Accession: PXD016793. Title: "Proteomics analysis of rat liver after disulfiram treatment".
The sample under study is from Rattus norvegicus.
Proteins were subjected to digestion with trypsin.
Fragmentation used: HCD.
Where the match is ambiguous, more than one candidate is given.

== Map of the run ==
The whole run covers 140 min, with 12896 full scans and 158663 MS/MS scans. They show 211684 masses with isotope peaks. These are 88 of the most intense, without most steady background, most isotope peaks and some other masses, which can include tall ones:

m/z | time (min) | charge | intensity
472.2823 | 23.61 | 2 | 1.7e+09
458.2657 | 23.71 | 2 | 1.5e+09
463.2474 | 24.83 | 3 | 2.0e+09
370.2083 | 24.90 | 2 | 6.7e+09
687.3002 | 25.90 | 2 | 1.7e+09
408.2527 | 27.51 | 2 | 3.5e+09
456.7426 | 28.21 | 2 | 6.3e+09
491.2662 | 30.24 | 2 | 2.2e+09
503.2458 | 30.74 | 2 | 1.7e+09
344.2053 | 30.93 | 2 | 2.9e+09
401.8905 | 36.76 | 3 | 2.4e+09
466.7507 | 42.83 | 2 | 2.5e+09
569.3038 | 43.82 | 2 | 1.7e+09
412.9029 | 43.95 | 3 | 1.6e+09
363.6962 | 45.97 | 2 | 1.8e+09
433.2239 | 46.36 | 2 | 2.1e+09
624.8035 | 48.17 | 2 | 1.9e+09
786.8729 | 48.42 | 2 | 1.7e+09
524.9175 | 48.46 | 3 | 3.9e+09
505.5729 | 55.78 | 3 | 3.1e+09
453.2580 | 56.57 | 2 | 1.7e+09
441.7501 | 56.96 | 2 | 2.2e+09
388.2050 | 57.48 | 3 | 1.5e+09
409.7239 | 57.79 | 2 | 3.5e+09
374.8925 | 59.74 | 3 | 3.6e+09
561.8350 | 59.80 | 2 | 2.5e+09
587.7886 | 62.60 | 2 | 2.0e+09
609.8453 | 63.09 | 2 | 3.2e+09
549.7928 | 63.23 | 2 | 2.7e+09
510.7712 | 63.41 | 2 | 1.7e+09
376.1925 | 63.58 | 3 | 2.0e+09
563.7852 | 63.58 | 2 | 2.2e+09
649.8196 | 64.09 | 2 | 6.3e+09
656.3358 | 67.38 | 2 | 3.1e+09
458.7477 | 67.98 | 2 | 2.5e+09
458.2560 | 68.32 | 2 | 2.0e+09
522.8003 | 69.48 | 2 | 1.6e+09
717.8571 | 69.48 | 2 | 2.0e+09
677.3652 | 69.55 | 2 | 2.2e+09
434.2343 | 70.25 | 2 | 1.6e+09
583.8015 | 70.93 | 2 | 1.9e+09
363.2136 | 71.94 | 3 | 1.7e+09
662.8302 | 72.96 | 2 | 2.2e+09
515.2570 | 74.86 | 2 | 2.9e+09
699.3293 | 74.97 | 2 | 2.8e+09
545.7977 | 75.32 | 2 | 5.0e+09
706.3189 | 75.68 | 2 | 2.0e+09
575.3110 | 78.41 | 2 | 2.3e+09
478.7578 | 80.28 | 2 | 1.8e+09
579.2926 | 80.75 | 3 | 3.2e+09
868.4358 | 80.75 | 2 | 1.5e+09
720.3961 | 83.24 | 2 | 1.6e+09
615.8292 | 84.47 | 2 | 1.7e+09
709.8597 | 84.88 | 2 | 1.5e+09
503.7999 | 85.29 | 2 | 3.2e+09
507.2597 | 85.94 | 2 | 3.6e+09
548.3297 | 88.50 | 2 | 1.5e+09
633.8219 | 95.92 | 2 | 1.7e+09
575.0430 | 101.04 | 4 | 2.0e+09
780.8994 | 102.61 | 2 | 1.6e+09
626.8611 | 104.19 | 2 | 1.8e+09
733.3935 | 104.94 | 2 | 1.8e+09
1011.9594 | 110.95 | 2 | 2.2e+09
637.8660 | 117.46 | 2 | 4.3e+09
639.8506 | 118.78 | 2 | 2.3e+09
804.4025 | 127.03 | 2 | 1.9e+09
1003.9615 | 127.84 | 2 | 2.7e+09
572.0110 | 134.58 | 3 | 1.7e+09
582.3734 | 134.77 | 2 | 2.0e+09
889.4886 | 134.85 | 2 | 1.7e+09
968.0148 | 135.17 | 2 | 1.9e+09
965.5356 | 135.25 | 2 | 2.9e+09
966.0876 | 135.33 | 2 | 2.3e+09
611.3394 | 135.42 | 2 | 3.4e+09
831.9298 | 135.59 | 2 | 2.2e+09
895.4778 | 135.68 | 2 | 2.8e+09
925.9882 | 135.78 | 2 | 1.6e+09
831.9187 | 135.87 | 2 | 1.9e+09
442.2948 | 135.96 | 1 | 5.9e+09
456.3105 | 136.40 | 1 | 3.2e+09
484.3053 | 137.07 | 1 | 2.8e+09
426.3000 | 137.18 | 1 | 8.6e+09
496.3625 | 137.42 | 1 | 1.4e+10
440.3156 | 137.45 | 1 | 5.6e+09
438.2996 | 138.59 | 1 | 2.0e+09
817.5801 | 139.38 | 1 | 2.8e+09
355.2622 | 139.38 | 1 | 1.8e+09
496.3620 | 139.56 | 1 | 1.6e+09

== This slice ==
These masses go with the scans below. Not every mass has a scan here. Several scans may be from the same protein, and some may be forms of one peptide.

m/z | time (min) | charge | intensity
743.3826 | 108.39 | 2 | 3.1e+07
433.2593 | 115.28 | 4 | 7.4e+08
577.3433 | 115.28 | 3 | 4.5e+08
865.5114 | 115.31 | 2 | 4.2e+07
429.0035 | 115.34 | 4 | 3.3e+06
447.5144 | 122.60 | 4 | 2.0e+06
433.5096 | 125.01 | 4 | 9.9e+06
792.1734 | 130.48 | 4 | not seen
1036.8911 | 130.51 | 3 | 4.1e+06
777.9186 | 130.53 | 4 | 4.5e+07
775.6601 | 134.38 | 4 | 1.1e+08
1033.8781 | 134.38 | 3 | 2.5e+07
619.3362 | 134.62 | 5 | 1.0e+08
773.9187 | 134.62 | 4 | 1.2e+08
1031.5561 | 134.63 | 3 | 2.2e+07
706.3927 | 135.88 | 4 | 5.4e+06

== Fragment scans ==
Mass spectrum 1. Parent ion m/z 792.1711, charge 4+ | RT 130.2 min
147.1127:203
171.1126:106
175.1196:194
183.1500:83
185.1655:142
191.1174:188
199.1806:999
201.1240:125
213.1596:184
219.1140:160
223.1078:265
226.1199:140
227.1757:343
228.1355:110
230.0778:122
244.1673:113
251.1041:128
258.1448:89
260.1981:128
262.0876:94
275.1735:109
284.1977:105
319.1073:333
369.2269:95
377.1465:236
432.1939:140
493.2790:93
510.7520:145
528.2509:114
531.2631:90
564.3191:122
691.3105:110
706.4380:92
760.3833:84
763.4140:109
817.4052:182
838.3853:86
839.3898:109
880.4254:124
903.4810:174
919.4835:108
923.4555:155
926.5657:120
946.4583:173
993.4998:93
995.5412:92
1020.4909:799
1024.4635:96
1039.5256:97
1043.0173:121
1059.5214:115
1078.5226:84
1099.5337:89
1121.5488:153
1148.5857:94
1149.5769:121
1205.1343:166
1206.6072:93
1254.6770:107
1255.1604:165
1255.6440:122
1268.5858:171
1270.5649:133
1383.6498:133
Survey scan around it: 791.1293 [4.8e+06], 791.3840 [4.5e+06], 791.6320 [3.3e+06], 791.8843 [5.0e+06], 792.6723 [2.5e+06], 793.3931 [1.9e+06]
Possible identities:
- LLGNM[+15.9949]IVIVLGH[+57.0215]HLGKEFTPC[+57.0215]AQAAFQK | long shot
- LLGNM[+15.9949]IVIVLGHH[+57.0215]LGKEFTPC[+57.0215]AQAAFQK | long shot
- LLGNM[+15.9949]IVIVLGHHLGK[+57.0215]EFTPC[+57.0215]AQAAFQK | long shot
The doubt is over which residue is modified.
Peak assignments for the leading candidate: 147.1127: y1, 171.1126: LG internal, 185.1655: IV-CO internal, 191.1174: AF-CO internal, 199.1806: a2, 213.1596: IV internal, 219.1140: AF internal, 227.1757: b2, 258.1448: y2-NH3, 262.0876: NM[+15.9949] internal, 275.1735: y2, 284.1977: b3, 319.1073: GNM[+15.9949] internal, 432.1939: LGNM[+15.9949] internal, 493.2790: y4, 510.7520: y9++, 528.2509: y14+++, 564.3191: y5, 763.4140: y7, 923.4555: y8, 1020.4909: y9, 1121.5488: y10, 1148.5857: y20++, 1205.1343: y21++, 1254.6770: y22++, 1268.5858: y11

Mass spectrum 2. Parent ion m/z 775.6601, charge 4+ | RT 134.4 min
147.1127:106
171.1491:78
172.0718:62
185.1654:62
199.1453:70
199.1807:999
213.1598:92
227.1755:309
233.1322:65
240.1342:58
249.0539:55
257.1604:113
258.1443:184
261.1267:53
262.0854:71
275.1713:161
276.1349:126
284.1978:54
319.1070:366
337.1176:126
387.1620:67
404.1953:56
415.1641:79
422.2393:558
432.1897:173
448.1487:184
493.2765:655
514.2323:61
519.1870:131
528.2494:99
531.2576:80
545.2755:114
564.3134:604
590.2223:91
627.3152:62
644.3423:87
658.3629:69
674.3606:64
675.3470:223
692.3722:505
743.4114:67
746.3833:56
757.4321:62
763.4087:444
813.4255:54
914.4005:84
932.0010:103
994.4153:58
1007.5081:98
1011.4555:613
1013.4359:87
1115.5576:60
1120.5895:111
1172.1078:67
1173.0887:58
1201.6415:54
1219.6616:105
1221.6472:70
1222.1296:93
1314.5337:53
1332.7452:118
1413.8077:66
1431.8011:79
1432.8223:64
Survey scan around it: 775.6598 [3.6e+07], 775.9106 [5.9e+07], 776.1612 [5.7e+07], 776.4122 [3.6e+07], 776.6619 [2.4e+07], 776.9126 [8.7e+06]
Possible identities:
- LLGNM[+15.9949]IVIVLGHHLGKEFTPC[+47.9847]AQAAFQK | very likely
Peak assignments: 147.1127: y1, 172.0718: GN internal, 185.1654: IV-CO internal, 199.1807: a2, 213.1598: IV internal, 227.1755: b2, 233.1322: M[+15.9949]I-CO internal, 249.0539: PC[+47.9847] internal, 257.1604: y2-H2O, 258.1443: y2-NH3, 261.1267: M[+15.9949]I internal, 262.0854: NM[+15.9949] internal, 275.1713: y2, 276.1349: FQ internal, 284.1978: b3, 319.1070: GNM[+15.9949] internal, 422.2393: y3, 432.1897: LGNM[+15.9949] internal, 448.1487: PC[+47.9847]AQ internal, 493.2765: y4, 519.1870: PC[+47.9847]AQA internal, 528.2494: b5-NH3, 545.2755: b5, 564.3134: y5, 590.2223: PC[+47.9847]AQAA internal, 658.3629: b6, 675.3470: y6-NH3, 692.3722: y6, 746.3833: y7-NH3, 757.4321: b7, 763.4087: y7, 914.4005: y8, 1011.4555: y9, 1115.5576: y20++, 1172.1078: y21++, 1413.8077: b13

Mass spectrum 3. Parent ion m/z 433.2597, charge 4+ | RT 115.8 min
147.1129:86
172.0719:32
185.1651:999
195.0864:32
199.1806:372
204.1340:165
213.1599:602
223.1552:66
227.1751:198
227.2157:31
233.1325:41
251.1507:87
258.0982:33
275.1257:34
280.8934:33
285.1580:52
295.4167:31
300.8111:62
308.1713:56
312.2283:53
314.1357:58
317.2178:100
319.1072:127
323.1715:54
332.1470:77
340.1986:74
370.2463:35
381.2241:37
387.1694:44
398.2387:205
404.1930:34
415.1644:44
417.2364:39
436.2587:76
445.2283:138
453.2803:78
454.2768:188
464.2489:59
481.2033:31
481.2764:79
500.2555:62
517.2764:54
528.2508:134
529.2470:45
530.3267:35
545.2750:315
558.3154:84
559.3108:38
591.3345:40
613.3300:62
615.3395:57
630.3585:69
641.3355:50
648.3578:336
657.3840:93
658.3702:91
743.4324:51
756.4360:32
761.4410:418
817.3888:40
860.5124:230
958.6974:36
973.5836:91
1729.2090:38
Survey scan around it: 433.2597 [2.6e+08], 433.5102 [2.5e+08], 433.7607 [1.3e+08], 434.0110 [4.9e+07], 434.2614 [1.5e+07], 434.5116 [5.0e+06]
Against scan 2, this peptide measures about 1369.60 Da lighter. Recurring here: scan 2's b2, b5 and y1.
Possible identities:
- LLGNM[+15.9949]IVIVLGHHLGK | near certain
Peak assignments: 147.1129: y1, 172.0719: GN internal, 185.1651: IV-CO internal, 195.0864: GH internal, 199.1806: a2, 204.1340: y2, 213.1599: IV internal, 223.1552: HL-CO internal, 227.1751: b2, 251.1507: HL internal, 275.1257: HH internal, 285.1580: LGN internal, 308.1713: LGH internal, 312.2283: VIV internal, 317.2178: y3, 319.1072: GNM[+15.9949] internal, 332.1470: GHH internal, 370.2463: a4, 381.2241: y7++, 398.2387: b4, 445.2283: LGHH internal, 454.2768: y4, 481.2764: b5-CH4SO, 517.2764: a5, 528.2508: b5-NH3, 545.2750: b5, 591.3345: y5, 630.3585: b12-NH3++, 641.3355: b6-NH3, 648.3578: y6, 761.4410: y7, 860.5124: y8

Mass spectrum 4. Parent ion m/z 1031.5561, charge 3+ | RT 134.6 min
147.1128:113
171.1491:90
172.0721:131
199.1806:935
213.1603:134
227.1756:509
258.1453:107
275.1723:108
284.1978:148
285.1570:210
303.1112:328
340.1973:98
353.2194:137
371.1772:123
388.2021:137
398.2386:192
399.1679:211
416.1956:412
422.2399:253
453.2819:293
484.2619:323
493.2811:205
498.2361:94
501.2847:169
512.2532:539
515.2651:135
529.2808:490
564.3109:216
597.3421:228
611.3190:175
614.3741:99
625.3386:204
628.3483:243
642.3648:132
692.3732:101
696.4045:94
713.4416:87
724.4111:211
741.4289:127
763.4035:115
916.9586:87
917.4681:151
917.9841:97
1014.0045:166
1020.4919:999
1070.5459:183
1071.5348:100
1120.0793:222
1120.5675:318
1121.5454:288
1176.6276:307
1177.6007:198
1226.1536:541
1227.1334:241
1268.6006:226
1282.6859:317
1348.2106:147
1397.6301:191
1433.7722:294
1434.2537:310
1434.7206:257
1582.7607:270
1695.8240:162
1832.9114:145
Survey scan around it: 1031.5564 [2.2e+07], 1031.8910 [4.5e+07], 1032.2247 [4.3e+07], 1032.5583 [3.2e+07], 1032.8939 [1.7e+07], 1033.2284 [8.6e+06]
Compared with scan 2, the neutral mass is about 6.96 Da lighter. Shared peaks include scan 2's b3, y1, y2, y3, y4, y5, y6 and y7.
Possible identities:
- LLGNMIVIVLGHHLGKEFTPC[+57.0215]AQAAFQK | near certain
Peak assignments: 147.1128: y1, 172.0721: GN internal, 199.1806: a2, 213.1603: IV internal, 227.1756: b2, 258.1453: y2-NH3, 275.1723: y2, 284.1978: b3, 285.1570: LGN internal, 303.1112: GNM internal, 398.2386: b4, 416.1956: LGNM internal, 422.2399: y3, 493.2811: y4, 501.2847: a5, 512.2532: b5-NH3, 529.2808: b5, 564.3109: y5, 614.3741: a6, 625.3386: b6-NH3, 642.3648: b6, 692.3732: y6, 713.4416: a7, 724.4111: b7-NH3, 741.4289: b7, 763.4035: y7, 916.9586: y16++, 917.4681: y16++ M+1, 1014.0045: y18++, 1020.4919: y9, 1070.5459: y19++, 1120.0793: y20++, 1121.5454: y10, 1176.6276: y21++, 1226.1536: y22++, 1268.6006: y11, 1282.6859: y23++, 1348.2106: y24++, 1397.6301: y12, 1433.7722: y26++, 1582.7607: y14, 1695.8240: y15, 1832.9114: y16

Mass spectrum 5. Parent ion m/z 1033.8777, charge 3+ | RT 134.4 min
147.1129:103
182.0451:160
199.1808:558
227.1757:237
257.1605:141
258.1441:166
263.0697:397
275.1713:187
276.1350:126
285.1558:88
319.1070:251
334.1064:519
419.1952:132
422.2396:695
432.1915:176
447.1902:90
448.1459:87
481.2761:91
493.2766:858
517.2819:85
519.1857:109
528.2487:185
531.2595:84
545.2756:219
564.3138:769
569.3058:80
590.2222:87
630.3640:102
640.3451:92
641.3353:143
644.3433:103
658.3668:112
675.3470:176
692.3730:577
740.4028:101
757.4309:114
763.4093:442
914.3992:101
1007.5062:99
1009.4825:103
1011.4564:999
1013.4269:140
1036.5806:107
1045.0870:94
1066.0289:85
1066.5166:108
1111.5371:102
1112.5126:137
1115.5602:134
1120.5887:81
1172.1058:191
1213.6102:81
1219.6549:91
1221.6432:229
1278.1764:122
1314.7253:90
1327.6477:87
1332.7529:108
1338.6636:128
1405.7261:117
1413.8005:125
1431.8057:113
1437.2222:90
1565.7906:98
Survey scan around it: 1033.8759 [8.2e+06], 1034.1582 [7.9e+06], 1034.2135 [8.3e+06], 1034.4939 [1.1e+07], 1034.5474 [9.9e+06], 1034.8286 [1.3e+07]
The same neutral mass as scan 2, in a different charge state and at about the same time. Shared peaks include scan 2's y4, y5, y6, y7, y8, y9, y20++ and y21++.
Possible identities:
- LLGNM[+15.9949]IVIVLGHHLGKEFTPC[+47.9847]AQAAFQK | very likely
Peak assignments: 147.1129: y1, 199.1808: a2, 227.1757: b2, 257.1605: y2-H2O, 258.1441: y2-NH3, 275.1713: y2, 276.1350: FQ internal, 285.1558: LGN internal, 319.1070: GNM[+15.9949] internal, 422.2396: y3, 432.1915: LGNM[+15.9949] internal, 481.2761: b5-CH4SO, 493.2766: y4, 517.2819: a5, 519.1857: PC[+47.9847]AQA internal, 528.2487: b5-NH3, 545.2756: b5, 564.3138: y5, 590.2222: PC[+47.9847]AQAA internal, 630.3640: b12-NH3++, 640.3451: b6-H2O, 641.3353: b6-NH3, 675.3470: y6-NH3, 692.3730: y6, 740.4028: b7-NH3, 757.4309: b7, 763.4093: y7, 914.3992: y8, 1009.4825: y18++, 1011.4564: y9, 1036.5806: b19-NH3++, 1045.0870: b19++, 1066.0289: y19++, 1112.5126: y10, 1115.5602: y20++, 1172.1058: y21++, 1221.6432: y22++, 1278.1764: y23++, 1413.8005: b13, 1437.2222: y26++

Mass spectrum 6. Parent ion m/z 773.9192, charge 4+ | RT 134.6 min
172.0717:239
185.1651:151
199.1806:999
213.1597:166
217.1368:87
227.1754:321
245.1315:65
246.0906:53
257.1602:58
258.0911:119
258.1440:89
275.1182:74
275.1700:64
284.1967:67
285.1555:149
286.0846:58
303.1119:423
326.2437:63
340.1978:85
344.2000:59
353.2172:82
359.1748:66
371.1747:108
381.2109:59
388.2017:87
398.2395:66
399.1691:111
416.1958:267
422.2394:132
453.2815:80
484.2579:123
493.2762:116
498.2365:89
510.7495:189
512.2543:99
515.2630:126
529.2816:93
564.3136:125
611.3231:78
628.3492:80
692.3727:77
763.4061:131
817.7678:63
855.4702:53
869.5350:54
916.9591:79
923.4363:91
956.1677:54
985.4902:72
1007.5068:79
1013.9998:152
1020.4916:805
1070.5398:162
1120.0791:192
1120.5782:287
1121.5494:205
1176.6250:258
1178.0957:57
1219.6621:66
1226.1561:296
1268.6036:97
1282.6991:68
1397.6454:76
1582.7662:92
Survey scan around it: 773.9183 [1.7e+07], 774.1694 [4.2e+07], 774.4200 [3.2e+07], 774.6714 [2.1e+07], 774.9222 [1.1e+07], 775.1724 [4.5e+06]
Same neutral mass as scan 4, at another charge and at about the same time. Recurring here: scan 4's y14, y16++, y18++, y19++, y20++, y21++, y22++ and y23++.
Possible identities:
- LLGNMIVIVLGHHLGKEFTPC[+57.0215]AQAAFQK | near certain
Peak assignments: 172.0717: GN internal, 185.1651: IV-CO internal, 199.1806: a2, 213.1597: IV internal, 217.1368: MI-CO internal, 227.1754: b2, 245.1315: MI internal, 246.0906: NM internal, 257.1602: y2-H2O, 258.0911: PC[+57.0215] internal, 258.1440: y2-NH3, 275.1700: y2, 284.1967: b3, 285.1555: LGN internal, 303.1119: GNM internal, 326.2437: IVI internal, 344.2000: MIV internal, 359.1748: NMI internal, 381.2109: b4-NH3, 398.2395: b4, 416.1958: LGNM internal, 422.2394: y3, 493.2762: y4, 510.7495: y9++, 512.2543: b5-NH3, 529.2816: b5, 564.3136: y5, 692.3727: y6, 763.4061: y7, 817.7678: y22+++, 855.4702: y23+++, 916.9591: y16++, 923.4363: y8, 956.1677: y26+++, 985.4902: y17++, 1013.9998: y18++, 1020.4916: y9, 1070.5398: y19++, 1120.0791: y20++, 1120.5782: y20++ M+1, 1121.5494: y10, 1176.6250: y21++, 1226.1561: y22++, 1268.6036: y11, 1282.6991: y23++, 1397.6454: y12, 1582.7662: y14

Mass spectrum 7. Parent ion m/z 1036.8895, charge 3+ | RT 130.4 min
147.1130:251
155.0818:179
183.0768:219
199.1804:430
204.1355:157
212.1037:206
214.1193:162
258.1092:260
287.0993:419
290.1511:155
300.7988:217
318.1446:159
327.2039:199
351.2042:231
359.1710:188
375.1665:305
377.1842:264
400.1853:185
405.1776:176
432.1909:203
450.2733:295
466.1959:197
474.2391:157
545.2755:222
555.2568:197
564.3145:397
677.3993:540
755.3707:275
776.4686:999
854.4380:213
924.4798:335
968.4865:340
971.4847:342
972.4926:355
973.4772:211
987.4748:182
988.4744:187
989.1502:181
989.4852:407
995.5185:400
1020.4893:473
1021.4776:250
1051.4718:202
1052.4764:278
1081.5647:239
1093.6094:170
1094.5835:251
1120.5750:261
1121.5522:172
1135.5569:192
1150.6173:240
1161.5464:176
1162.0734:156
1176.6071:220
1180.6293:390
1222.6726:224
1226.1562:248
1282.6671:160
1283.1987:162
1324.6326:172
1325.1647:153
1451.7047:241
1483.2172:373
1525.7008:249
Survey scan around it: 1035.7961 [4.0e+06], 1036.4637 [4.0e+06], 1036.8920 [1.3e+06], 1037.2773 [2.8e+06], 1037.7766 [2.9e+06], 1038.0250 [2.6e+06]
Compared with scan 2, the neutral mass is about 9.04 Da heavier. Shared peaks include scan 2's b5, y1 and y5. Moved by the same mass, divided by the ion's charge: that scan's y9 to 1020.4893, y21++ to 1176.6071.
Possible identities:
- LLGNM[+15.9949]IVIVLGHHLGKEFTPC[+57.0215]AQAAFQK | very likely
Peak assignments: 147.1130: y1, 199.1804: a2, 545.2755: b5, 564.3145: y5, 1020.4893: y9, 1093.6094: b20++, 1121.5522: y10, 1176.6071: y21++, 1226.1562: y22++

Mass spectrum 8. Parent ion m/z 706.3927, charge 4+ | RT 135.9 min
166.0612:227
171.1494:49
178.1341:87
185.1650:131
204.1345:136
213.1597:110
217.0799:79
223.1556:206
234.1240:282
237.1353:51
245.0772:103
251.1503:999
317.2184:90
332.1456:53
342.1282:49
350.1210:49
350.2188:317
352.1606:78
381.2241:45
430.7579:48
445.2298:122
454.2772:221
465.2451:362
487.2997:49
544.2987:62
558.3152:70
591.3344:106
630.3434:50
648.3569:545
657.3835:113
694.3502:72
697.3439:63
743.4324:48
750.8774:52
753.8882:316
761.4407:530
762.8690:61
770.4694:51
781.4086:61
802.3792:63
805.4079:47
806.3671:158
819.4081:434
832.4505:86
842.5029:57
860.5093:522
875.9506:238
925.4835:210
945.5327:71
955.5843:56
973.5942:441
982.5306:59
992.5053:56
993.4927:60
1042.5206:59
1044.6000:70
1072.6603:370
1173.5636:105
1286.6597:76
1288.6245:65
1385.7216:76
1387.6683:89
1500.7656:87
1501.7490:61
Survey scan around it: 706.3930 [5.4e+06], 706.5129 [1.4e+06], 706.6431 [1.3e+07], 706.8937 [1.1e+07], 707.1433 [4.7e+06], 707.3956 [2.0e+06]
Against scan 3, this peptide measures about 1092.53 Da heavier. Recurring here: that scan's y2, y3, y4, y5, y6, y7, y7++ and y8.
Possible identities:
- LHVDPEN[+0.9840]FRLLGNMIVIVLGHHLGK | very likely
Peak assignments: 185.1650: IV-CO internal, 204.1345: y2, 213.1597: IV internal, 217.0799: EN[+0.9840]-CO internal, 223.1556: a2, 237.1353: HV internal, 245.0772: EN[+0.9840] internal, 251.1503: b2, 317.2184: y3, 332.1456: GHH internal, 342.1282: DPE internal, 350.2188: b3, 352.1606: HVD internal, 381.2241: y7++, 430.7579: y8++, 445.2298: LGHH internal, 454.2772: y4, 465.2451: b4, 487.2997: y9++, 591.3344: y5, 648.3569: y6, 753.8882: b13++, 761.4407: y7, 806.3671: b7, 819.4081: b14++, 860.5093: y8, 875.9506: b15++, 925.4835: b16++, 973.5942: y9, 1072.6603: y10

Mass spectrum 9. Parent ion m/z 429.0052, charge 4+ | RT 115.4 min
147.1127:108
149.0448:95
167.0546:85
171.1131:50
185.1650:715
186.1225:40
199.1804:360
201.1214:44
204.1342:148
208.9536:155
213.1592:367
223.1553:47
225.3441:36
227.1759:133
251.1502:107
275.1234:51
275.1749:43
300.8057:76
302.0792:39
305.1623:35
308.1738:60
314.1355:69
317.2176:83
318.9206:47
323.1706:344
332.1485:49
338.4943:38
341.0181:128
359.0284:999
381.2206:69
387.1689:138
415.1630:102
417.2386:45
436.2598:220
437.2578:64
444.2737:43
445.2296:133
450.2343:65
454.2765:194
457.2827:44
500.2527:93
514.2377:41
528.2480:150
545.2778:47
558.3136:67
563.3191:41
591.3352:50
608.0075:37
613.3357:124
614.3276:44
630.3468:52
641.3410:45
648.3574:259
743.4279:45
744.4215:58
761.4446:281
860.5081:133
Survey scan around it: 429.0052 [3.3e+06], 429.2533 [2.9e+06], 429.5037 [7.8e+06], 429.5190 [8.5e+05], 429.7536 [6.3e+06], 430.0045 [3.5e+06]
Compared with scan 3, this peptide measures about 17.02 Da lighter. Shared peaks include scan 3's y1, y2, y3, y4, y5, y6, y7 and y8. Moved by the same mass: that scan's b5 to 528.2480.
Possible identities:
- LLGN[-17.0265]M[+15.9949]IVIVLGHHLGK | toss-up
Peak assignments: 147.1127: y1, 186.1225: y2-H2O, 199.1804: a2, 204.1342: y2, 227.1759: b2, 302.0792: GN[-17.0265]M[+15.9949] internal, 308.1738: LGH internal, 317.2176: y3, 332.1485: GHH internal, 415.1630: LGN[-17.0265]M[+15.9949] internal, 445.2296: LGHH internal, 454.2765: y4, 500.2527: a5, 528.2480: b5, 591.3352: y5, 648.3574: y6, 744.4215: y7-NH3, 761.4446: y7, 860.5081: y8

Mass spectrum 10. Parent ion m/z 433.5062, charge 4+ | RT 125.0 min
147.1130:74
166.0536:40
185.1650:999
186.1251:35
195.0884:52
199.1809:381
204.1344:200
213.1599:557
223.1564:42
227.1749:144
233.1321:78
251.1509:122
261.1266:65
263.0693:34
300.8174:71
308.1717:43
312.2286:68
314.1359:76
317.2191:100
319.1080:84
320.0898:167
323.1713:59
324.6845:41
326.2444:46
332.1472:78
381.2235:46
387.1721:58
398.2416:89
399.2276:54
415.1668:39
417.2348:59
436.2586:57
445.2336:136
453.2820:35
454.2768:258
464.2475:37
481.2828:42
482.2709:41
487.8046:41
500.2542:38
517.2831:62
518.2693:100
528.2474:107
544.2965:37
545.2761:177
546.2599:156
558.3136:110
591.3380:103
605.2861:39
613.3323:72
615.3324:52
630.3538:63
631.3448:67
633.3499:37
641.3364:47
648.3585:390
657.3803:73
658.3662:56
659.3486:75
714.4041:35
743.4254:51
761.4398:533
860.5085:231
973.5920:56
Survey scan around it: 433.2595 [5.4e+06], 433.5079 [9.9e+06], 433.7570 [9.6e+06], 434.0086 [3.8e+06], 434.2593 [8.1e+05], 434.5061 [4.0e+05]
Relative to scan 3, the neutral mass is about 0.99 Da heavier. Shared peaks include scan 3's y2, y3, y4, y5, y6, y7, y7++ and y8. Shifted by that mass: scan 3's b4 to 399.2276, b5 to 546.2599.
Possible identities:
- LLGN[+0.9840]M[+15.9949]IVIVLGHHLGK | very likely
Peak assignments: 147.1130: y1, 185.1650: IV-CO internal, 186.1251: y2-H2O, 195.0884: GH internal, 199.1809: a2, 204.1344: y2, 213.1599: IV internal, 223.1564: HL-CO internal, 227.1749: b2, 233.1321: M[+15.9949]I-CO internal, 251.1509: HL internal, 261.1266: M[+15.9949]I internal, 263.0693: N[+0.9840]M[+15.9949] internal, 308.1717: LGH internal, 312.2286: VIV internal, 317.2191: y3, 320.0898: GN[+0.9840]M[+15.9949] internal, 324.6845: y6++, 326.2444: IVI internal, 332.1472: GHH internal, 381.2235: y7++, 399.2276: b4, 445.2336: LGHH internal, 454.2768: y4, 528.2474: b5-H2O, 546.2599: b5, 591.3380: y5, 630.3538: b12-H2O++, 631.3448: a6, 641.3364: b6-H2O, 648.3585: y6, 659.3486: b6, 761.4398: y7, 860.5085: y8, 973.5920: y9

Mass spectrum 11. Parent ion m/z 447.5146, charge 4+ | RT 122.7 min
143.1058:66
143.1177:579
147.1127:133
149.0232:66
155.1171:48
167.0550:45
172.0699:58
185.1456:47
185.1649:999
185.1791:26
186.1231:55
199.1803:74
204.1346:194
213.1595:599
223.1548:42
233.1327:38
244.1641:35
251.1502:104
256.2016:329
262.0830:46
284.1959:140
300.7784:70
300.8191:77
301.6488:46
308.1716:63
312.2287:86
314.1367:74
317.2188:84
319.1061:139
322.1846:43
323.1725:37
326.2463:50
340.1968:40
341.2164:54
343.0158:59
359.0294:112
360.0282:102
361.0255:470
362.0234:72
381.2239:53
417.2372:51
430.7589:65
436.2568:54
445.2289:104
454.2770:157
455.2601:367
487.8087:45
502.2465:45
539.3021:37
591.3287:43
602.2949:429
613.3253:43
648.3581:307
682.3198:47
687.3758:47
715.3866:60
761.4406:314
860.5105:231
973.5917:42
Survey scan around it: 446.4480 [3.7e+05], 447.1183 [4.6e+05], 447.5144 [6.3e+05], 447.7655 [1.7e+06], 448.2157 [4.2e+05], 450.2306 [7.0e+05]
Compared with scan 3, this peptide measures about 57.02 Da heavier. The peaks in common include scan 3's y2, y3, y4, y5, y6, y7, y7++ and y8. Shifted by that mass: scan 3's b2 to 284.1959, b4 to 455.2601, b5 to 602.2949.
Possible identities:
- [+57.0215]-LLGNM[+15.9949]IVIVLGHHLGK | likely
Peak assignments: 143.1177: a1, 147.1127: y1, 172.0699: GN internal, 185.1649: IV-CO internal, 186.1231: y2-H2O, 204.1346: y2, 213.1595: IV internal, 223.1548: HL-CO internal, 251.1502: HL internal, 256.2016: a2, 262.0830: NM[+15.9949] internal, 284.1959: b2, 308.1716: LGH internal, 312.2287: VIV internal, 317.2188: y3, 319.1061: GNM[+15.9949] internal, 326.2463: IVI internal, 341.2164: b3, 381.2239: y7++, 430.7589: y8++, 445.2289: LGHH internal, 454.2770: y4, 455.2601: b4, 591.3287: y5, 602.2949: b5, 648.3581: y6, 715.3866: b6, 761.4406: y7, 860.5105: y8, 973.5917: y9

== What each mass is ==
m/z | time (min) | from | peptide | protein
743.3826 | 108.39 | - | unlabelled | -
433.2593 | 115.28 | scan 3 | LLGNM[+15.9949]IVIVLGHHLGK | Hbb (or a close relative)
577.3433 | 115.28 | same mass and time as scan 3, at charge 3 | LLGNM[+15.9949]IVIVLGHHLGK | Hbb (or a close relative)
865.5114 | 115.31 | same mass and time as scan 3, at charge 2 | LLGNM[+15.9949]IVIVLGHHLGK | Hbb (or a close relative)
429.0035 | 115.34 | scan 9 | LLGN[-17.0265]M[+15.9949]IVIVLGHHLGK (uncertain) | Hbb (or a close relative), if the peptide is right
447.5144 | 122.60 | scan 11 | [+57.0215]-LLGNM[+15.9949]IVIVLGHHLGK (uncertain) | Hbb (or a close relative), if the peptide is right
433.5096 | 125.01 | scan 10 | LLGN[+0.9840]M[+15.9949]IVIVLGHHLGK | Hbb (or a close relative)
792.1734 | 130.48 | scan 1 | LLGNM[+15.9949]IVIVLGH[+57.0215]HLGKEFTPC[+57.0215]AQAAFQK (only a guess) | Hbb (or a close relative), if the peptide is right
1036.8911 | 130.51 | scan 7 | LLGNM[+15.9949]IVIVLGHHLGKEFTPC[+57.0215]AQAAFQK | Hbb (or a close relative)
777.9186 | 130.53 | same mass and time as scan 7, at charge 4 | LLGNM[+15.9949]IVIVLGHHLGKEFTPC[+57.0215]AQAAFQK | Hbb (or a close relative)
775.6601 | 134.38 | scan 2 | LLGNM[+15.9949]IVIVLGHHLGKEFTPC[+47.9847]AQAAFQK | Hbb (or a close relative)
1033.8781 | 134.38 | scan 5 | LLGNM[+15.9949]IVIVLGHHLGKEFTPC[+47.9847]AQAAFQK | Hbb (or a close relative)
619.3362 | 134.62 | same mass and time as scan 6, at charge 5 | LLGNMIVIVLGHHLGKEFTPC[+57.0215]AQAAFQK | Hbb (or a close relative)
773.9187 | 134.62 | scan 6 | LLGNMIVIVLGHHLGKEFTPC[+57.0215]AQAAFQK | Hbb (or a close relative)
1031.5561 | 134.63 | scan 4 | LLGNMIVIVLGHHLGKEFTPC[+57.0215]AQAAFQK | Hbb (or a close relative)
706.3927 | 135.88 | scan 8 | LHVDPEN[+0.9840]FRLLGNMIVIVLGHHLGK | Hbb (or a close relative)

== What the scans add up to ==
- Scans 2, 3, 4, 5, 6, 7, 8 and 10: 3 peptides of Hemoglobin subunit beta-1 (Hbb, P02091). These scans cover residues 97-133 of its 147 residues. Each could also come from a close relative. Scans 1, 9 and 11 may belong here too.